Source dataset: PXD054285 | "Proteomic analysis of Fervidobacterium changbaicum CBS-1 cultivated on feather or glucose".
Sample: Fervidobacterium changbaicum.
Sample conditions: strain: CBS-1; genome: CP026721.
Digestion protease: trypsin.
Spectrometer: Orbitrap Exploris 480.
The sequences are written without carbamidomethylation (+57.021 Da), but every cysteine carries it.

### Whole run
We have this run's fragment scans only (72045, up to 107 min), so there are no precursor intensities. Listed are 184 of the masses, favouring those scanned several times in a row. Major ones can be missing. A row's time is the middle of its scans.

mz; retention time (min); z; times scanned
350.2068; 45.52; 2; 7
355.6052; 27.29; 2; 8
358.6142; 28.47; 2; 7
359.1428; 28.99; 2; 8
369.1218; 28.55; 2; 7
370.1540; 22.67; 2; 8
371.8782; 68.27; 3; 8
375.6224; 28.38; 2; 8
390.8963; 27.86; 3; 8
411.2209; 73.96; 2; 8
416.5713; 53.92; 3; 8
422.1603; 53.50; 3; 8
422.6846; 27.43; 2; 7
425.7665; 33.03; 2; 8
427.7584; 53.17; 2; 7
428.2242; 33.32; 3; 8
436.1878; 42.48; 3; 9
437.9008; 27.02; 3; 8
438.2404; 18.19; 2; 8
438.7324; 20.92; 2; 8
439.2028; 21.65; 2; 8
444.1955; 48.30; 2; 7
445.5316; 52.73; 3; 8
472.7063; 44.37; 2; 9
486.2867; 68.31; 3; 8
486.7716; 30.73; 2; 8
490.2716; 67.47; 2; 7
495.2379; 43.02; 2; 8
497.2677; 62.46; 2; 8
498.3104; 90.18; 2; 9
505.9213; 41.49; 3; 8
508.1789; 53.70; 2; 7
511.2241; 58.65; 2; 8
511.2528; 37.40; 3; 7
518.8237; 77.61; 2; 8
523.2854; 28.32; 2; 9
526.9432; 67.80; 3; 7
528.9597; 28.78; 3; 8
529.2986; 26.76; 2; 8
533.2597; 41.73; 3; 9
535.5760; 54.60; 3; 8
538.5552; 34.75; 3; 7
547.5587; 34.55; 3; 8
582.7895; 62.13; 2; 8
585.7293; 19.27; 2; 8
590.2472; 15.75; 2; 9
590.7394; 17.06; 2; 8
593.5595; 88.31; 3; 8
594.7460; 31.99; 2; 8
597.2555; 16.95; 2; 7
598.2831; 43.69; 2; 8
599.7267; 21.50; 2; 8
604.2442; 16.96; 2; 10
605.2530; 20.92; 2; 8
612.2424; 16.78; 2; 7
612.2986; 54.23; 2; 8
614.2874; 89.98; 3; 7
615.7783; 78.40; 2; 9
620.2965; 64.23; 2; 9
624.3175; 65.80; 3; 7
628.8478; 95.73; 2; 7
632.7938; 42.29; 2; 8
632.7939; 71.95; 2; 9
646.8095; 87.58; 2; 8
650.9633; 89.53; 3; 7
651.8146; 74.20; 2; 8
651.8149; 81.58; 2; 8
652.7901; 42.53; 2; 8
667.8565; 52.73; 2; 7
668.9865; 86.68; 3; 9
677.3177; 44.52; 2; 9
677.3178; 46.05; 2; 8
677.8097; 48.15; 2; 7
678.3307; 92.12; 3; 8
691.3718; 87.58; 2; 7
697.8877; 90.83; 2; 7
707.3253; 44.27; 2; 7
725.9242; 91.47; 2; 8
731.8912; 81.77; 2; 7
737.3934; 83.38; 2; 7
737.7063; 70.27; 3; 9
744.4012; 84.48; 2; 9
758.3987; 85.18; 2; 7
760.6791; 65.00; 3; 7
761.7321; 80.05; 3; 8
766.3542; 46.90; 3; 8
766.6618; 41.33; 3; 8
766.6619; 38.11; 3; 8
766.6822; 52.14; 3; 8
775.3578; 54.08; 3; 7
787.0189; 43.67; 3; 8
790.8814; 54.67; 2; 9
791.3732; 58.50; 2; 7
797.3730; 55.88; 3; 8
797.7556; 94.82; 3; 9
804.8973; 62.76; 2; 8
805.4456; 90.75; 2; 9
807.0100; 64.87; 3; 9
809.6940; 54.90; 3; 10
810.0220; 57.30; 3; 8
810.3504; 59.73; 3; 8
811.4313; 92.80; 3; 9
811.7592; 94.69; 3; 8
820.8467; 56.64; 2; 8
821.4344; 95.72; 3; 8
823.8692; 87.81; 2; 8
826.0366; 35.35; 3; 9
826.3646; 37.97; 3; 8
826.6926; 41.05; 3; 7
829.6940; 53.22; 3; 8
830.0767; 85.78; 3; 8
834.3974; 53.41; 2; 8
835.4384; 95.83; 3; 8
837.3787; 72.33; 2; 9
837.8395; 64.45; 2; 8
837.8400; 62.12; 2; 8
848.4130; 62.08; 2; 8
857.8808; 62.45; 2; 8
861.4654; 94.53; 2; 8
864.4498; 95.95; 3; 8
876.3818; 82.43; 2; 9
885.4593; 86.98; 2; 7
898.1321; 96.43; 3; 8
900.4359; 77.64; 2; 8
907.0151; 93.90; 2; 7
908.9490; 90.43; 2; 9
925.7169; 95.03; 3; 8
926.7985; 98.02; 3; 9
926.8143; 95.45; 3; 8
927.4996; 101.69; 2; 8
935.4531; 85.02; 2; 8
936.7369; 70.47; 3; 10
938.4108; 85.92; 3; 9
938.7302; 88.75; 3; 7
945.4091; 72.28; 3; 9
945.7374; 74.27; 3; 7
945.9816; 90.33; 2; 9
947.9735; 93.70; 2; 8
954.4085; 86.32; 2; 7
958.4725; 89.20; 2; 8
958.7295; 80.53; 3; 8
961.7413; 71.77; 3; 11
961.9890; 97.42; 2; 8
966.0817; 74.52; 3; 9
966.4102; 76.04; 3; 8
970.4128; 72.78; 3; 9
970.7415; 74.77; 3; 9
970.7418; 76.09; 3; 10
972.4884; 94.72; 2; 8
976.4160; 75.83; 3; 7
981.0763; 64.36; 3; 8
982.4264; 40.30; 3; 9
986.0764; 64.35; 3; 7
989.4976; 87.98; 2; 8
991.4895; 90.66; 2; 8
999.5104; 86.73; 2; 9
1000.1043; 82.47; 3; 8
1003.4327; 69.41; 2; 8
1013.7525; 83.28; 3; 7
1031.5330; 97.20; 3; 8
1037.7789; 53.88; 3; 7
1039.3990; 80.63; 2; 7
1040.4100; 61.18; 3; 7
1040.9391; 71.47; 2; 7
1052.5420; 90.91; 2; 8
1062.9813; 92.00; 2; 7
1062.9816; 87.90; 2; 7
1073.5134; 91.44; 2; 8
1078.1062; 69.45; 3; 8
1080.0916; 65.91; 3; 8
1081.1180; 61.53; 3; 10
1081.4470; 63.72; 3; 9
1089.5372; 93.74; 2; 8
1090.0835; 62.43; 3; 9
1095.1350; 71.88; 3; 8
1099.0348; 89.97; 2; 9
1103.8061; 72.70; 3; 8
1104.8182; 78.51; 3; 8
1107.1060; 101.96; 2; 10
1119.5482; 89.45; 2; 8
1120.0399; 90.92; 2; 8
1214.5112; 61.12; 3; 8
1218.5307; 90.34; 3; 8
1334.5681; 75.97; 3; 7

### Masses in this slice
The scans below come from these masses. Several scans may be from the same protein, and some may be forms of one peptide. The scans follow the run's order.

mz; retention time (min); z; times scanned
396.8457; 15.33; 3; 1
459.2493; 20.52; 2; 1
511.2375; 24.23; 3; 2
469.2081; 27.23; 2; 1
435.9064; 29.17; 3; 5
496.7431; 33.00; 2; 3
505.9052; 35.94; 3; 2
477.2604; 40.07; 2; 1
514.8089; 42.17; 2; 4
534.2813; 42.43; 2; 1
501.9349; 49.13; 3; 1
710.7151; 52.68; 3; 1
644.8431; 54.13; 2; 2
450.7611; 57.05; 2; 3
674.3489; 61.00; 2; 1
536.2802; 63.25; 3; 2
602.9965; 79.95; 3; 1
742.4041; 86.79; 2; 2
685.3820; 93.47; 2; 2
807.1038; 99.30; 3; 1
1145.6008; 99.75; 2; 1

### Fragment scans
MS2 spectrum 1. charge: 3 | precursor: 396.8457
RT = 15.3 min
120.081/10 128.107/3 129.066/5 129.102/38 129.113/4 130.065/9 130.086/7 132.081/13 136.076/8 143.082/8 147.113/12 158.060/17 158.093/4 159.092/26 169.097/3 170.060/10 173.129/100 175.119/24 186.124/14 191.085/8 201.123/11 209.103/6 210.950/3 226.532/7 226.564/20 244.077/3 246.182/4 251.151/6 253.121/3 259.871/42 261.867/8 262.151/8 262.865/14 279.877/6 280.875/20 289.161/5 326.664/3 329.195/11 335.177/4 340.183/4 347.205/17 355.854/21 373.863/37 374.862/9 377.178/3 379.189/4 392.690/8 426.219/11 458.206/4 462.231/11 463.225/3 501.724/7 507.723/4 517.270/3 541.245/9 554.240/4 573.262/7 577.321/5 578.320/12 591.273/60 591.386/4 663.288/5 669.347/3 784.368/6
First choice: WSMDKDHNR (confidence 0.90)
Protein: glutamate formimidoyltransferase (ftcD, A0ABX5QQN5)
Fragment assignments:
immonium R	129.113
y1-NH3	158.093
immonium W	159.092
y1	175.119
y2	289.161
y5-NH3++	326.664
y5++	335.177
y6++	392.690
y3	426.219
y7++	458.206
y8++	501.724
y4	541.245
y5	669.347
y6	784.368

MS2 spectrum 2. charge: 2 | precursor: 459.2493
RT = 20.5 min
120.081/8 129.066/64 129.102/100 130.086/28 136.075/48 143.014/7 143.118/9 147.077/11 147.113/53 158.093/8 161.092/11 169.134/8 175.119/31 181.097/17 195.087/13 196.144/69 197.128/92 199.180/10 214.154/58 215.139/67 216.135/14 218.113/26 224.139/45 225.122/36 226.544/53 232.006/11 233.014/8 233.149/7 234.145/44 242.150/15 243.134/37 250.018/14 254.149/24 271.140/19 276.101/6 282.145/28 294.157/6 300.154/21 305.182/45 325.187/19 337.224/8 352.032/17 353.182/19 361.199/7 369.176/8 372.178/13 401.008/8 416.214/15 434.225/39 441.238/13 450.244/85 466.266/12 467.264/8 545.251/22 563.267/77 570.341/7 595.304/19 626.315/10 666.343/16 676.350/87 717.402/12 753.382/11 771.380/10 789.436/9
First choice: QIIEEASK (confidence 0.99)
Protein: glutamate formimidoyltransferase (ftcD, A0ABX5QQN5)
Fragment assignments:
y1-H2O	129.102
y1-NH3	130.086
y1	147.113
a2	214.154
int IE-CO	215.139
y2-H2O	216.135
b2-H2O	224.139
b2-NH3	225.122
y2	234.145
b2	242.150
int IE	243.134
y3	305.182
b3-H2O	337.224
int IEE	372.178
y4-H2O	416.214
y4	434.225
precursor-H2O++	450.244
b4-H2O	466.266
y5-H2O	545.251
y5	563.267
b5-H2O	595.304
b6-H2O	666.343
y6	676.350
b7-H2O	753.382
y7	789.436

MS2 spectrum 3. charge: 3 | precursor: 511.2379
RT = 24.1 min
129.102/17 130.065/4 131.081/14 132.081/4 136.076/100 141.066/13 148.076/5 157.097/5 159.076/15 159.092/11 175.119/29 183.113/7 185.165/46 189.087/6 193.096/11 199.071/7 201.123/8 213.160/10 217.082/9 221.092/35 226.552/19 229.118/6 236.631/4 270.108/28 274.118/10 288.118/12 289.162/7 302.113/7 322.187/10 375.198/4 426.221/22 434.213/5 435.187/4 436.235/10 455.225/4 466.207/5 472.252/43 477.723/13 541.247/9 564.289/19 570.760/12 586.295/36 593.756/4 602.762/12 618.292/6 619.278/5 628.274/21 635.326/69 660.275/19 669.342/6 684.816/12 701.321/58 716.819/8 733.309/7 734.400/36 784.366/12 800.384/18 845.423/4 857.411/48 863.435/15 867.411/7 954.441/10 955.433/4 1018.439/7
Relative to scan 1, this peptide measures about 343.18 Da heavier. Recurring here: that scan's y1, y2, y3, y4, y5 and y6.
First choice: VLDWSM(ox)DKDHNR (confidence 0.99)
Protein: glutamate formimidoyltransferase (ftcD, A0ABX5QQN5)
Fragment assignments:
immonium W	159.092
y1	175.119
a2	185.165
b2	213.160
y2	289.162
y3	426.221
y7++	466.207
y4	541.247
y9-CH4SO++	570.760
y9-H2O++	593.756
y9++	602.762
y10-CH4SO++	628.274
y10++	660.275
y5	669.342
y11-CH4SO++	684.816
y11++	716.819
y6	784.366
y7-CH4SO	867.411
y8-CH4SO	954.441
y8	1018.439
Probable second peptide in the scan: YGVDNPAER (2+), giving b2 221.092, y3 375.198, b4 435.187, y4 472.252, y5 586.295, y6 701.321, y8 857.411

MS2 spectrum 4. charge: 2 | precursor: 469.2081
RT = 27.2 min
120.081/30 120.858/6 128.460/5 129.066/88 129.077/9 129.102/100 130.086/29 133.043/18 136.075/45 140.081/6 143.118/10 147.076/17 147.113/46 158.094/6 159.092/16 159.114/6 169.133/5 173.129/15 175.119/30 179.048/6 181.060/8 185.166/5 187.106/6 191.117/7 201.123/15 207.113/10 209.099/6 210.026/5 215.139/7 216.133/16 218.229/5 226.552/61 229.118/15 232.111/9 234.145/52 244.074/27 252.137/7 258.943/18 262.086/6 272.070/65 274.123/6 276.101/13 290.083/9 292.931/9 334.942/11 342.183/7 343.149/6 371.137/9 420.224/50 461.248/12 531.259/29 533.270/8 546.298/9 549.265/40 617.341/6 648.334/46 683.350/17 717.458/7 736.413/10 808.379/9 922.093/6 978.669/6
First choice: ECVEWSK (confidence 0.99)
Protein: glutamate formimidoyltransferase (ftcD, A0ABX5QQN5)
Fragment assignments:
y1-H2O	129.102
y1-NH3	130.086
immonium C(cam)	133.043
y1	147.113
immonium W	159.092
y2-H2O	216.133
y2	234.145
a2	262.086
b2-H2O	272.070
b2	290.083
b3-H2O	371.137
y3	420.224
y4-H2O	531.259
y4	549.265
y5	648.334

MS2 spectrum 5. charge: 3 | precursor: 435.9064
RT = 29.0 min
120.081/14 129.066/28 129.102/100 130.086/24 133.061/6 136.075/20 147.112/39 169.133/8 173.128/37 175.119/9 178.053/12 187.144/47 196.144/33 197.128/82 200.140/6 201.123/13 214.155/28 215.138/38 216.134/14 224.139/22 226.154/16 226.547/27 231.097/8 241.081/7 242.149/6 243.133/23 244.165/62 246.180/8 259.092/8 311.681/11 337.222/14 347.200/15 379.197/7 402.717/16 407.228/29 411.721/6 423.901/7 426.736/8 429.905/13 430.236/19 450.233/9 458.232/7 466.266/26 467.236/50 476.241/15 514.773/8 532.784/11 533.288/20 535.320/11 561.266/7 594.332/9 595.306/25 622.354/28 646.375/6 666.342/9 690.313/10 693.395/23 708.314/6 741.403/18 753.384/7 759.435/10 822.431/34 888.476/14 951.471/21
Relative to scan 2, the neutral mass is about 388.21 Da heavier. Recurring here: scan 2's b2 and y1. Shifted by that mass: that scan's y2 to 622.354 (y5 here), y3 to 693.395 (y6 here), y4 to 822.431 (y7 here), y5 to 951.471 (y8 here).
First choice: QIIEEASKYPK (confidence 0.99)
Protein: glutamate formimidoyltransferase (ftcD, A0ABX5QQN5)
Fragment assignments:
y1-H2O	129.102
y1-NH3	130.086
immonium Y	136.075
y1	147.112
a2	214.155
int IE-CO	215.138
int SK	216.134
b2-H2O	224.139
y2-H2O	226.154
int EE-CO	231.097
int EE-H2O	241.081
b2	242.149
int IE	243.133
y2	244.165
int EE	259.092
y5++	311.681
b3-H2O	337.222
y6++	347.200
int SKY	379.197
y7-H2O++	402.717
y3	407.228
y7++	411.721
precursor-H2O+++	429.905
precursor-H2O+++ 13C	430.236
int ASKY	450.233
b4-H2O	466.266
y8-H2O++	467.236
y8++	476.241
y9++	532.784
y4	535.320
b5-H2O	595.306
y5	622.354
b6-H2O	666.342
y6	693.395
y7	822.431
y8	951.471

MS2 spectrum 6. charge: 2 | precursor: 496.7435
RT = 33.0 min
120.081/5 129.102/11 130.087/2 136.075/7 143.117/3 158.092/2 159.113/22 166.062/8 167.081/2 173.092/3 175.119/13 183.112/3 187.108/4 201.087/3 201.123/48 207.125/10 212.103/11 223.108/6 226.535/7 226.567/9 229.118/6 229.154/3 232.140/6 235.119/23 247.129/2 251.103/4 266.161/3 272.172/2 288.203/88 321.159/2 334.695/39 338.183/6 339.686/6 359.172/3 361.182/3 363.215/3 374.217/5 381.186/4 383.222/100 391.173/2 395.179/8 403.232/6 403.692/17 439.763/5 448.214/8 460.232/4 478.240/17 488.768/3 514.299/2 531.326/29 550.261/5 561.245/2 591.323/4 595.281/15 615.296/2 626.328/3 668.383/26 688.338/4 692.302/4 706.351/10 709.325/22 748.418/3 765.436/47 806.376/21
First choice: SVPNFSEGR (confidence 0.99)
Protein: glutamate formimidoyltransferase (ftcD, A0ABX5QQN5)
Fragment assignments:
immonium F	120.081
y1-NH3	158.092
a2	159.113
y1	175.119
b2	187.108
y2	232.140
y3	361.182
y7-NH3++	395.179
y7++	403.692
y4	448.214
y5	595.281
y6-NH3	692.302
y6	709.325
y7	806.376

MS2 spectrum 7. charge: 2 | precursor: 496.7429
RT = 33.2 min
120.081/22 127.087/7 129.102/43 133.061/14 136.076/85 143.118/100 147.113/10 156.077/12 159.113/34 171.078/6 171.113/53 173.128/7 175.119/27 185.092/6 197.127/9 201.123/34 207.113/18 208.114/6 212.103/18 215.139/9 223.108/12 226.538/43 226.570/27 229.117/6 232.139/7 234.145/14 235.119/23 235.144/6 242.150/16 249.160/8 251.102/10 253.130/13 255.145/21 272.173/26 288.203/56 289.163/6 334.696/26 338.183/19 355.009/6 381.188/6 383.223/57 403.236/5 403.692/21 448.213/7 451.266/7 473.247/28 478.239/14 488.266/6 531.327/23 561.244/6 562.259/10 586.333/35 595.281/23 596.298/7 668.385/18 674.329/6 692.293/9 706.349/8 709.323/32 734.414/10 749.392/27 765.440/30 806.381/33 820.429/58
Same precursor as scan 6 and at about the same time. The peaks in common include that scan's y1, y2, y4, y5, y6, y7 and y7++.
First choice: SVPNFSEGR (confidence 0.95)
Protein: glutamate formimidoyltransferase (ftcD, A0ABX5QQN5)
Fragment assignments:
immonium F	120.081
a2	159.113
y1	175.119
y2	232.139
y7++	403.692
y4	448.213
y5	595.281
y6-NH3	692.293
y6	709.323
y7	806.381

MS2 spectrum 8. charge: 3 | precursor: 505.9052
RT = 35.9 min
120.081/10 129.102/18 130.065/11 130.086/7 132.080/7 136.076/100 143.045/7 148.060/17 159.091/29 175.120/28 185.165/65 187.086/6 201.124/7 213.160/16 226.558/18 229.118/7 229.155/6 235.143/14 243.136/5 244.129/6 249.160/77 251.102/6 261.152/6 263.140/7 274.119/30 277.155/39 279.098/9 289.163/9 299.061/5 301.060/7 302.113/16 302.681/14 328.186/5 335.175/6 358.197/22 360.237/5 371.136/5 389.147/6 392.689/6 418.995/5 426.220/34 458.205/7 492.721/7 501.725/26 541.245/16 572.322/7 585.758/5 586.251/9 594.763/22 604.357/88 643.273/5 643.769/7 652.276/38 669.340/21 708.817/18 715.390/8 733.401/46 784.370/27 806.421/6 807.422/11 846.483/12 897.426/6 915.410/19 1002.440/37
Compared with scan 3, this peptide measures about 16.00 Da lighter. Shared peaks include scan 3's b2, y1, y2, y3, y4, y5 and y6. Moved by the same mass, divided by the ion's charge: that scan's y7++ to 458.205, y8 to 1002.440, y9++ to 594.763, y10++ to 652.276, y11++ to 708.817.
First choice: VLDWSMDKDHNR (confidence 0.99)
Protein: glutamate formimidoyltransferase (ftcD, A0ABX5QQN5)
Fragment assignments:
immonium W	159.091
y1	175.120
a2	185.165
int LD-CO	201.124
b2	213.160
int LD	229.118
int DK	244.129
int WS	274.119
y2	289.163
int DW	302.113
b3	328.186
y5++	335.175
int DWS-H2O	371.136
int DWS	389.147
y6++	392.689
y3	426.220
y7++	458.205
y8-H2O++	492.721
y8++	501.725
y4	541.245
y9-H2O++	585.758
y9-NH3++	586.251
y9++	594.763
y10-H2O++	643.273
y10-NH3++	643.769
y10++	652.276
y5	669.340
y11++	708.817
y6	784.370
y7	915.410
y8	1002.440
Probable second peptide in the scan: YLEPFGKR (2+), giving b2 277.155, y3 360.237, y5 604.357, y6 733.401, y7 846.483

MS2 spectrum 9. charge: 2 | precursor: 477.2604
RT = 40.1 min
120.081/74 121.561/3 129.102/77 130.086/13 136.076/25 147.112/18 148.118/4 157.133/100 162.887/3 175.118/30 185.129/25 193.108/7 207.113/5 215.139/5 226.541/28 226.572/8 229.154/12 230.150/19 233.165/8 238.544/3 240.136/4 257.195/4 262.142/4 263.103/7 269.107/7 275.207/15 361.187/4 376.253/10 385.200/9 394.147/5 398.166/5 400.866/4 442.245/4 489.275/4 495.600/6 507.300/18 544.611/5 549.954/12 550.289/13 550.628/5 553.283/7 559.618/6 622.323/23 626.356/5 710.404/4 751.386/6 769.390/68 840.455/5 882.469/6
First choice: ALFDMTKK (confidence 0.99)
Protein: glutamate formimidoyltransferase (ftcD, A0ABX5QQN5)
Fragment assignments:
immonium F	120.081
y1-H2O	129.102
y1-NH3	130.086
y1	147.112
a2	157.133
b2	185.129
int TK	230.150
y2-H2O	257.195
int FD	263.103
y2	275.207
int MTK	361.187
y3	376.253
y6++	385.200
y4	507.300
y5	622.323
y6-H2O	751.386
y6	769.390
y7	882.469

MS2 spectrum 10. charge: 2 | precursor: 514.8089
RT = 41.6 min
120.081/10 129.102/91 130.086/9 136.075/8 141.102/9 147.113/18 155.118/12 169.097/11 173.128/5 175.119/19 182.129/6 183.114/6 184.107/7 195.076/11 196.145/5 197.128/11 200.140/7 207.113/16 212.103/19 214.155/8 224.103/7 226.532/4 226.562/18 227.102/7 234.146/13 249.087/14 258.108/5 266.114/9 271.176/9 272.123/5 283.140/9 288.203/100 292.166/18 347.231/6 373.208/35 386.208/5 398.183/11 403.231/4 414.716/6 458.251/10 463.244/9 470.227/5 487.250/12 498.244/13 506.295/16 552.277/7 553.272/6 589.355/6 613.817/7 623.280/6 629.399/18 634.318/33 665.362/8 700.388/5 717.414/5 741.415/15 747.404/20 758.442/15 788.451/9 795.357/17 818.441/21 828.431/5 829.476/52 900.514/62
First choice: KAAELIDLR (confidence 0.99)
Protein: glutamate formimidoyltransferase (ftcD, A0ABX5QQN5)
Fragment assignments:
y1	175.119
b2-H2O	182.129
b2-NH3	183.114
b2	200.140
b3	271.176
int AAE	272.123
y2	288.203
y3-NH3	386.208
y3	403.231
precursor-NH3++	506.295
y5	629.399
b7	741.415
y6	758.442
y7	829.476
y8	900.514
Probable second peptide in the scan: QLAQEIISK (2+), giving y1 147.113, y2 234.146, y3 347.231, y5 589.355, y6 717.414, y7 788.451

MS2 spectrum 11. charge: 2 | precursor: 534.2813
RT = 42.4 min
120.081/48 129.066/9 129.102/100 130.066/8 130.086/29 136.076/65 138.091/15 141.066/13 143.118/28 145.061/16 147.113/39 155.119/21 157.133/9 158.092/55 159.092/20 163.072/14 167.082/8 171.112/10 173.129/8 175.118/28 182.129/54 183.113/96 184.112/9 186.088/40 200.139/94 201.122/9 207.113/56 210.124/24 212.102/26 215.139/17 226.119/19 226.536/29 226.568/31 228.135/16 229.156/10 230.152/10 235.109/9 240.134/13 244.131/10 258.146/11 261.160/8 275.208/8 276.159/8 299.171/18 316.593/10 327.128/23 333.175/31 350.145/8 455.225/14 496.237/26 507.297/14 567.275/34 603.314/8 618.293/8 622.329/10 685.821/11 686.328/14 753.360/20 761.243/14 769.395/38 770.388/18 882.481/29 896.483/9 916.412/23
Against scan 9, this peptide measures about 114.04 Da heavier. The peaks in common include scan 9's y1, y2, y4, y5, y6 and y7. Moved by the same mass: that scan's b2 to 299.171 (b3 here).
First choice: NALFDMTKK (confidence 0.99)
Protein: glutamate formimidoyltransferase (ftcD, A0ABX5QQN5)
Fragment assignments:
immonium F	120.081
y1-H2O	129.102
y1-NH3	130.086
y1	147.113
a2	158.092
b2	186.088
y2	275.208
b3	299.171
y4	507.297
y5	622.329
y6	769.395
y7	882.481

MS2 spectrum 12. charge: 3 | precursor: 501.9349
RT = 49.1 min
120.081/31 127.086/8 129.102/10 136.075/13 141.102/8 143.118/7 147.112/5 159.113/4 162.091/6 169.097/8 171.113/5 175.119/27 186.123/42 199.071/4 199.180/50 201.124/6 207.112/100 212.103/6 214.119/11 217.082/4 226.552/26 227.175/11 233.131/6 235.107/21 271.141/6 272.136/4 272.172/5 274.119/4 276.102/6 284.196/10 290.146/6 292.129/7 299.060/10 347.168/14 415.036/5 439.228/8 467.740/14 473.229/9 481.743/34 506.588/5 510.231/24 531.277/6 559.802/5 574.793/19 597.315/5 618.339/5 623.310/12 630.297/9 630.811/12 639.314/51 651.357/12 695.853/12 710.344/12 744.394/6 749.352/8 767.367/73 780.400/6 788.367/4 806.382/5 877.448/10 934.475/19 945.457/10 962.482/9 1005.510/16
First choice: LIESVPNFSEGRR (confidence 0.99)
Protein: glutamate formimidoyltransferase (ftcD, A0ABX5QQN5)
Fragment assignments:
immonium F	120.081
y1	175.119
a2	199.180
b2	227.175
y8-NH3++	473.229
y8++	481.743
y9++	531.277
y10++	574.793
y11++	639.314
y12++	695.853
y8-NH3	945.457
y8	962.482
Probable second peptide in the scan: NVGLIAGPEGGFSRK (3+), giving y1 147.112, b2 214.119, b3 271.141, y6 651.357, y7 780.400, y8 877.448, y9 934.475, y10 1005.510

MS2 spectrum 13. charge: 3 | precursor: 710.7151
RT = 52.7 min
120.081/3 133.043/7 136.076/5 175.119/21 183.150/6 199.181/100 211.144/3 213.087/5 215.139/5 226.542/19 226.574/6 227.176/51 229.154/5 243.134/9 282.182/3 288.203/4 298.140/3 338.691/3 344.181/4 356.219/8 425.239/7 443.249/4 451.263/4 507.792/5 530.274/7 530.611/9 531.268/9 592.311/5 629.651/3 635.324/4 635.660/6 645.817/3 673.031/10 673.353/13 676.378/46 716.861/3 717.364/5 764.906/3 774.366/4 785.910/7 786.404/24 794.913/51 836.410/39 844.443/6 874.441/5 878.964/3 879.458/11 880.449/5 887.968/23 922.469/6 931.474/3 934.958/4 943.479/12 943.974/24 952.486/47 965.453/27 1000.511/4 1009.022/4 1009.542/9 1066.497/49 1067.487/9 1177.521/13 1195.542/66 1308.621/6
Compared with scan 12, the neutral mass is about 626.34 Da heavier. Shared peaks include that scan's b2 and y1. Moved by the same mass, divided by the ion's charge: that scan's y8++ to 794.913 (y13++ here), y9++ to 844.443 (y14++ here), y10++ to 887.968 (y15++ here), y11++ to 952.486 (y16++ here), y12++ to 1009.022 (y17++ here).
First choice: LIESVPNFSEGRREEIVR (confidence 0.90)
Protein: glutamate formimidoyltransferase (ftcD, A0ABX5QQN5)
Fragment assignments:
immonium F	120.081
y1	175.119
a2	199.181
int IE-CO	215.139
b2	227.176
int IE	243.134
b3	356.219
b4-H2O	425.239
b4	443.249
y8++	507.792
y15+++	592.311
y16+++	635.324
y16+++ 13C	635.660
y13-H2O++	785.910
y13-NH3++	786.404
y13++	794.913
y14++	844.443
y15-H2O++	878.964
y15-NH3++	879.458
y15++	887.968
y16-H2O++	943.479
y16-NH3++	943.974
y16++	952.486
y17-NH3++	1000.511
y17++	1009.022

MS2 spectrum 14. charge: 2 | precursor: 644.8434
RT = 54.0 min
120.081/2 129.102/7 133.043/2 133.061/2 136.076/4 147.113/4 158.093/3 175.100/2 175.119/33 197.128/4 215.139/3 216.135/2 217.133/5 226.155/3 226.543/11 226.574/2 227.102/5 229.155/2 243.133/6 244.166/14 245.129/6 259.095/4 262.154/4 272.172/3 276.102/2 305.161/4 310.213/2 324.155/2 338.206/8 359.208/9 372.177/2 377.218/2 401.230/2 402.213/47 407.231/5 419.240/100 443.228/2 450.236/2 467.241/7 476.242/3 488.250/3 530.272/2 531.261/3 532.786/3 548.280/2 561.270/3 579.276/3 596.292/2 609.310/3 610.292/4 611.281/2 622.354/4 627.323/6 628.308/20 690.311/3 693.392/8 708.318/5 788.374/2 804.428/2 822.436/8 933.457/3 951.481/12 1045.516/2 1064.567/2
Against scan 5, the neutral mass is about 17.03 Da lighter. The peaks in common include that scan's y2, y3, y5, y6, y7, y8, y8++ and y9++.
First choice: (pyro)-QIIEEASKYPK (confidence 0.99)
Protein: glutamate formimidoyltransferase (ftcD, A0ABX5QQN5)
Fragment assignments:
y1-H2O	129.102
immonium Y	136.076
y1	147.113
a2	197.128
y2-H2O	226.155
y2	244.166
a3	310.213
b3	338.206
int IEE	372.177
y3	407.231
int ASKY	450.236
y8-H2O++	467.241
y8++	476.242
y9++	532.786
b5-NH3	579.276
b5	596.292
y5	622.354
y6	693.392
y7-H2O	804.428
y7	822.436
y8-H2O	933.457
y8	951.481
b9	1045.516
y9	1064.567

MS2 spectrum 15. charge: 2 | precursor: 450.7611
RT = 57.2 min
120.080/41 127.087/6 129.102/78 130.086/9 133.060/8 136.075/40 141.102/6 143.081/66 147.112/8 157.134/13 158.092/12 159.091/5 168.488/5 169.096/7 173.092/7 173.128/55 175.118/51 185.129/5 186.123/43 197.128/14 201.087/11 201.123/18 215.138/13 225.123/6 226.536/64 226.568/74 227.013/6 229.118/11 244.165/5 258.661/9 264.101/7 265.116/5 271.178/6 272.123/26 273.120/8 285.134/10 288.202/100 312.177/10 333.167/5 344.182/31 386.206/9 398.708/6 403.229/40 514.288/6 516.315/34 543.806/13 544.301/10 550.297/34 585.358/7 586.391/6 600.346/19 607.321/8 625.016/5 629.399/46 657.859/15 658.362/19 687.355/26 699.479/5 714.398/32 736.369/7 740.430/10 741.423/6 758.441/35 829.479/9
Compared with scan 10, the neutral mass is about 128.10 Da lighter. Shared peaks include that scan's y1, y2, y3, y5, y6 and y7. Moved by the same mass: that scan's b3 to 143.081 (b2 here).
First choice: AAELIDLR (confidence 0.99)
Protein: glutamate formimidoyltransferase (ftcD, A0ABX5QQN5)
Fragment assignments:
b2	143.081
y1-NH3	158.092
y1	175.118
y4++	258.661
y2-NH3	271.178
b3	272.123
y2	288.202
y3-NH3	386.206
y3	403.229
y4	516.315
y5	629.399
y6-H2O	740.430
y6	758.441
y7	829.479

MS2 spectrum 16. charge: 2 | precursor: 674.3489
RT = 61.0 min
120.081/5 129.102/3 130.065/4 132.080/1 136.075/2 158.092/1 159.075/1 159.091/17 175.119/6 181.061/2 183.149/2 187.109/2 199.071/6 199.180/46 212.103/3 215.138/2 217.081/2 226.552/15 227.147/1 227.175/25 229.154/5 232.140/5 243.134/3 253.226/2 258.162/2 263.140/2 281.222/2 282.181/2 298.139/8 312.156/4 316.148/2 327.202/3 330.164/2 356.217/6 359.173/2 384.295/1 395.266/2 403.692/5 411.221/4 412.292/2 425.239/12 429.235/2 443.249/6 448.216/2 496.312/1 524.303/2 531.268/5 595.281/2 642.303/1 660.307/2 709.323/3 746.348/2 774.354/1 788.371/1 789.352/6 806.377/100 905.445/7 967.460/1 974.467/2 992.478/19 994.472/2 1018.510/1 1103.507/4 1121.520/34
Compared with scan 12, this peptide measures about 156.10 Da lighter. Recurring here: that scan's b2 and y1. Moved by the same mass, divided by the ion's charge: that scan's y8 to 806.377 (y7 here), y8++ to 403.692 (y7++ here).
First choice: LIESVPNFSEGR (confidence 0.99)
Protein: glutamate formimidoyltransferase (ftcD, A0ABX5QQN5)
Fragment assignments:
immonium F	120.081
y1-NH3	158.092
y1	175.119
int SV	187.109
int ES-H2O	199.071
a2	199.180
int PN	212.103
int IE-CO	215.138
int ES	217.081
b2	227.175
y2	232.140
int IE	243.134
int ESV-H2O	298.139
int IES-H2O	312.156
int ESV	316.148
int IES	330.164
b3	356.217
int PNF	359.173
y7++	403.692
b4-H2O	425.239
int IESV	429.235
b4	443.249
y4	448.216
b5-H2O	524.303
y5	595.281
y6	709.323
y7-H2O	788.371
y7-NH3	789.352
y7	806.377
y8	905.445
y9-H2O	974.467
y9	992.478
y10-H2O	1103.507
y10	1121.520

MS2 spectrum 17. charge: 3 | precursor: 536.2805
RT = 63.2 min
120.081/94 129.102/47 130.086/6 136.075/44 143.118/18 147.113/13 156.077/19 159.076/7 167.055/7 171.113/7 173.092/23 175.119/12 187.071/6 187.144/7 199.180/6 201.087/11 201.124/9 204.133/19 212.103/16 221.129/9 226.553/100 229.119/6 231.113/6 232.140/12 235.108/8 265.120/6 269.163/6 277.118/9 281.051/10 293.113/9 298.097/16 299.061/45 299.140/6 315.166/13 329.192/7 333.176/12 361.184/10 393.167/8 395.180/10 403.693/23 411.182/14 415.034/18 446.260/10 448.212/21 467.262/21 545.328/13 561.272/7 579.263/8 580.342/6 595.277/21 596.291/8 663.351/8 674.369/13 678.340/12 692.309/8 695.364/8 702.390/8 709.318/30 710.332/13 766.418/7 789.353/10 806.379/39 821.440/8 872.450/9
Against scan 16, this peptide measures about 259.14 Da heavier. Shared peaks include scan 16's y1, y2, y4, y5, y6, y7 and y7++. Shifted by that mass: that scan's b4 to 702.390 (b6 here).
First choice: MKLIESVPNFSEGR (confidence 0.99)
Protein: glutamate formimidoyltransferase (ftcD, A0ABX5QQN5)
Fragment assignments:
immonium F	120.081
y1	175.119
y2	232.140
y3	361.184
y7-NH3++	395.180
y7++	403.693
y4	448.212
y10++	561.272
y5	595.277
y6-NH3	692.309
b6	702.390
y6	709.318
y7-NH3	789.353
y7	806.379

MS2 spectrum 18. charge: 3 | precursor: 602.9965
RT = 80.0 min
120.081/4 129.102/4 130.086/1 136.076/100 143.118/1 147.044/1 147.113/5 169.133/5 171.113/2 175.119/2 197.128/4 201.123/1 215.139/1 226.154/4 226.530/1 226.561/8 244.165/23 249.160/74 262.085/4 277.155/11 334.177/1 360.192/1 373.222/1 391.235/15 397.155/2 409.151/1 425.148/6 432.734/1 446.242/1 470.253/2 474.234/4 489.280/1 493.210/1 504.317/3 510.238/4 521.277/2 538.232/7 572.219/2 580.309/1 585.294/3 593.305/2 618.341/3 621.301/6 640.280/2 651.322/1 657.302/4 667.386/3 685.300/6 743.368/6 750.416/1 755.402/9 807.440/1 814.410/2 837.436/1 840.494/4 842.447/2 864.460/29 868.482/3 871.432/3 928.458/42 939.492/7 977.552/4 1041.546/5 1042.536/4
First choice: RIGEELGIPVYLYER (confidence 0.99)
Protein: glutamate formimidoyltransferase (ftcD, A0ABX5QQN5)
Fragment assignments:
immonium Y	136.076
y1	175.119
int PVY	360.192
y7++	470.253
y4	580.309
b5	585.294
y5	743.368
b7	755.402
a8	840.494
y6	842.447
b8	868.482
y7	939.492
Probable second peptide in the scan: YLGGM(ox)YIFPK (2+), giving y1 147.113, y2 244.165, b2 277.155, b3 334.177, y3 391.235, y4 504.317, b5 538.232, y6 814.410, y7 871.432, y8 928.458, y9 1041.546

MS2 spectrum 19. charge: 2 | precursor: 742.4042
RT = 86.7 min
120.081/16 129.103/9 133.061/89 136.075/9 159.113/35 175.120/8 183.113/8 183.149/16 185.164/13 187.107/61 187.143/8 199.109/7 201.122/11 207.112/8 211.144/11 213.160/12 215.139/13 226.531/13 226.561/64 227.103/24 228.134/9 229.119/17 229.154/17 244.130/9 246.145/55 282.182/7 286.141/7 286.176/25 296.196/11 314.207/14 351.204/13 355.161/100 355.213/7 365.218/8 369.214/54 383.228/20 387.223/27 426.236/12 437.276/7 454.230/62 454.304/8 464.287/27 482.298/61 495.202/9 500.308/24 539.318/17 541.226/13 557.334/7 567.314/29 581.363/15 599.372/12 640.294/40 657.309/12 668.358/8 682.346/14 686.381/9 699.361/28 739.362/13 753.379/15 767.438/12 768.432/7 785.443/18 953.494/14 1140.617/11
First choice: SVVTLVGEPEQVLN (confidence 0.99)
Protein: glutamate formimidoyltransferase (ftcD, A0ABX5QQN5)
Fragment assignments:
y1	133.061
a2	159.113
int VT-H2O	183.113
int LV-CO	185.164
b2	187.107
int TL-CO	187.143
int EP-CO	199.109
int VT	201.122
int LV	213.160
int TL	215.139
int EP	227.103
y2-H2O	228.134
y2-NH3	229.119
y2	246.145
int VGE	286.141
b3	286.176
int VTL-H2O	296.196
int VTL	314.207
int PEQ	355.161
b4-H2O	369.214
b4	387.223
int PEQV	454.230
b5-H2O	482.298
b5	500.308
int PEQVL	567.314
b6-H2O	581.363
b6	599.372
y6-NH3	682.346
y6	699.361
b8	785.443

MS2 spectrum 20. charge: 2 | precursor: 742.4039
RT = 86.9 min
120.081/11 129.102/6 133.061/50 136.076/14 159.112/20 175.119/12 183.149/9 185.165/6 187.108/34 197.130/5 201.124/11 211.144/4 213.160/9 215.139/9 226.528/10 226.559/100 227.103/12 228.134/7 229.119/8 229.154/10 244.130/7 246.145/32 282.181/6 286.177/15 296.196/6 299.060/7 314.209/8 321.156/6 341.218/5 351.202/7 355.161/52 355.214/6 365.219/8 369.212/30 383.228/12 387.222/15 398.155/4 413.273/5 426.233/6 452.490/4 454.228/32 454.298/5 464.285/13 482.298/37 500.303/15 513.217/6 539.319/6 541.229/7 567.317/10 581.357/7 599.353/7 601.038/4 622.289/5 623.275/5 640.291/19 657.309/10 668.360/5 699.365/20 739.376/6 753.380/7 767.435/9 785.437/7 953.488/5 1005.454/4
The same precursor as scan 19 and at about the same time. Recurring here: scan 19's b2, b3, b4, b5, b8, y1, y2 and y6.
First choice: SVVTLVGEPEQVLN (confidence 0.99)
Protein: glutamate formimidoyltransferase (ftcD, A0ABX5QQN5)
Fragment assignments:
y1	133.061
a2	159.112
b2	187.108
y2-H2O	228.134
y2-NH3	229.119
y2	246.145
b3	286.177
int VTL-H2O	296.196
int VTL	314.209
int QVL	341.218
int PEQ	355.161
b4-H2O	369.212
b4	387.222
int VVTL	413.273
int PEQV	454.228
b5-H2O	482.298
b5	500.303
b6-H2O	581.357
y6	699.365
b8-H2O	767.435
b8	785.437

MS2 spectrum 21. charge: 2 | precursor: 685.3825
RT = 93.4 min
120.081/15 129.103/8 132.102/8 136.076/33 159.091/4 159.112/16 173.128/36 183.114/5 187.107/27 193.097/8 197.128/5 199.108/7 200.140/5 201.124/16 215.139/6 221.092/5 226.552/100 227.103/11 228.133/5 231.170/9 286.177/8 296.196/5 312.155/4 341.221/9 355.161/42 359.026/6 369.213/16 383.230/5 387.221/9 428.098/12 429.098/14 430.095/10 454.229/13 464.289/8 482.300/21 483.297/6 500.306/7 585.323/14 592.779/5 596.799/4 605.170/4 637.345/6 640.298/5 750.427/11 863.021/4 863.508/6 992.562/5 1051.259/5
Relative to scan 20, this peptide measures about 114.04 Da lighter. Recurring here: that scan's b2, b3, b4 and b5. Moved by the same mass: scan 20's y2 to 132.102 (y1 here), y6 to 585.323 (y5 here).
First choice: SVVTLVGEPEQVL (confidence 0.99)
Protein: glutamate formimidoyltransferase (ftcD, A0ABX5QQN5)
Fragment assignments:
y1	132.102
a2	159.112
b2	187.107
y2	231.170
b3	286.177
int PEQ	355.161
b4-H2O	369.213
b4	387.221
int PEQV	454.229
b5-H2O	482.300
b5	500.306
y5	585.323

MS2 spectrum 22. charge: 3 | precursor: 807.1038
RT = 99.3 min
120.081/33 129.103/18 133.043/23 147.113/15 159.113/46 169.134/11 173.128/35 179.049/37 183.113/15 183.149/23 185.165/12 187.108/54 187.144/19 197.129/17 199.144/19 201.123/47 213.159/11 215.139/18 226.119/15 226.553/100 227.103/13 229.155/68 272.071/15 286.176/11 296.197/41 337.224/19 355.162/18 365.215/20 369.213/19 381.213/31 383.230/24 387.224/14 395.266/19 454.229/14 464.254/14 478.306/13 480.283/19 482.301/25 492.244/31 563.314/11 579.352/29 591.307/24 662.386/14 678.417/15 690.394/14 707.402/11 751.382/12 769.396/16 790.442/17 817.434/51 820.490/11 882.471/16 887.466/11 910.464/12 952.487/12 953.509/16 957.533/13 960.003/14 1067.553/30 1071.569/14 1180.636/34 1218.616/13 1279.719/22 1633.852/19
First choice: SVVTLVGEPEQVLNALFDMTKK selected as M+1 (confidence 0.99)
Protein: glutamate formimidoyltransferase (ftcD, A0ABX5QQN5)
Fragment assignments:
immonium F	120.081
y1-H2O	129.103
y1	147.113
a2	159.113
b2	187.108
b3	286.176
int PEQ	355.162
b4-H2O	369.213
b4	387.224
int PEQV	454.229
b5-H2O	482.301
y6-H2O	751.382
y6	769.396
y14++	817.434
y7	882.471
y16++	910.464
y8	953.509
y17++	960.003
y9	1067.553
y10	1180.636
y11	1279.719
y14	1633.852

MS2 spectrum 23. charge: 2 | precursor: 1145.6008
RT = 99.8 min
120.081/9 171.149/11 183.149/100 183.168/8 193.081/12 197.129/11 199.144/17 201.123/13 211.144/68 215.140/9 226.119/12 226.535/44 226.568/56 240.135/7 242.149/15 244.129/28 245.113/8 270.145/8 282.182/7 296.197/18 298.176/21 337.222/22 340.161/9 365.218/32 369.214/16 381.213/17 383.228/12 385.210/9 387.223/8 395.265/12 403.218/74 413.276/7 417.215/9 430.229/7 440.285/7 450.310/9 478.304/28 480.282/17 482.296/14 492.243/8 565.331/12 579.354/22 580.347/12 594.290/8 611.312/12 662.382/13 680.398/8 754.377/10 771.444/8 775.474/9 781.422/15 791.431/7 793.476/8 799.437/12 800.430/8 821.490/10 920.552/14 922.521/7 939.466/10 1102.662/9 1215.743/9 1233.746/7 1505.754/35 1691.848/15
Relative to scan 19, the neutral mass is about 806.39 Da heavier. Shared peaks include that scan's b4. Moved by the same mass: that scan's y1 to 939.466 (y8 here), y6 to 1505.754 (y13 here).
First choice: SVVTLVGEPEQVLNALFDMTK (confidence 0.90)
Protein: glutamate formimidoyltransferase (ftcD, A0ABX5QQN5)
Fragment assignments:
immonium F	120.081
b4-H2O	369.214
b4	387.223
b5-H2O	482.296
y6	754.377
y8	939.466
y13	1505.754
y15	1691.848

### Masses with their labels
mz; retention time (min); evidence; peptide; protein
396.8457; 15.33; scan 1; WSMDKDHNR; ftcD
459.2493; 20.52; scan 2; QIIEEASK; ftcD
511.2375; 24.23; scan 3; VLDWSM(ox)DKDHNR; ftcD
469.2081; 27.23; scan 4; ECVEWSK; ftcD
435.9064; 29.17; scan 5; QIIEEASKYPK; ftcD
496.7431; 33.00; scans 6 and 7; SVPNFSEGR; ftcD
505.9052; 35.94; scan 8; VLDWSMDKDHNR; ftcD
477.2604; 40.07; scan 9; ALFDMTKK; ftcD
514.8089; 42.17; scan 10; KAAELIDLR; ftcD
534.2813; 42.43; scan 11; NALFDMTKK; ftcD
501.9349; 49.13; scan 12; LIESVPNFSEGRR; ftcD
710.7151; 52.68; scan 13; LIESVPNFSEGRREEIVR; ftcD
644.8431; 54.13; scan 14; (pyro)-QIIEEASKYPK; ftcD
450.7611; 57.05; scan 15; AAELIDLR; ftcD
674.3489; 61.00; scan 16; LIESVPNFSEGR; ftcD
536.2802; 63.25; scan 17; MKLIESVPNFSEGR; ftcD
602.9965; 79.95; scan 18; RIGEELGIPVYLYER; ftcD
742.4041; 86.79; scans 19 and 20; SVVTLVGEPEQVLN; ftcD
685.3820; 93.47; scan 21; SVVTLVGEPEQVL; ftcD
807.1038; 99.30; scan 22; SVVTLVGEPEQVLNALFDMTKK selected as M+1; ftcD
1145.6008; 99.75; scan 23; SVVTLVGEPEQVLNALFDMTK; ftcD

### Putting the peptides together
- Scans 1, 2, 3, 4, 5, 6, 7, 8, 9, 10, 11, 12, 13, 14, 15, 16, 17, 18, 19, 20, 21, 22 and 23: 19 peptides of glutamate formimidoyltransferase (ftcD, A0ABX5QQN5). These scans cover residues 1-31, 34-75, 102-108 and 113-127 of its 303 residues.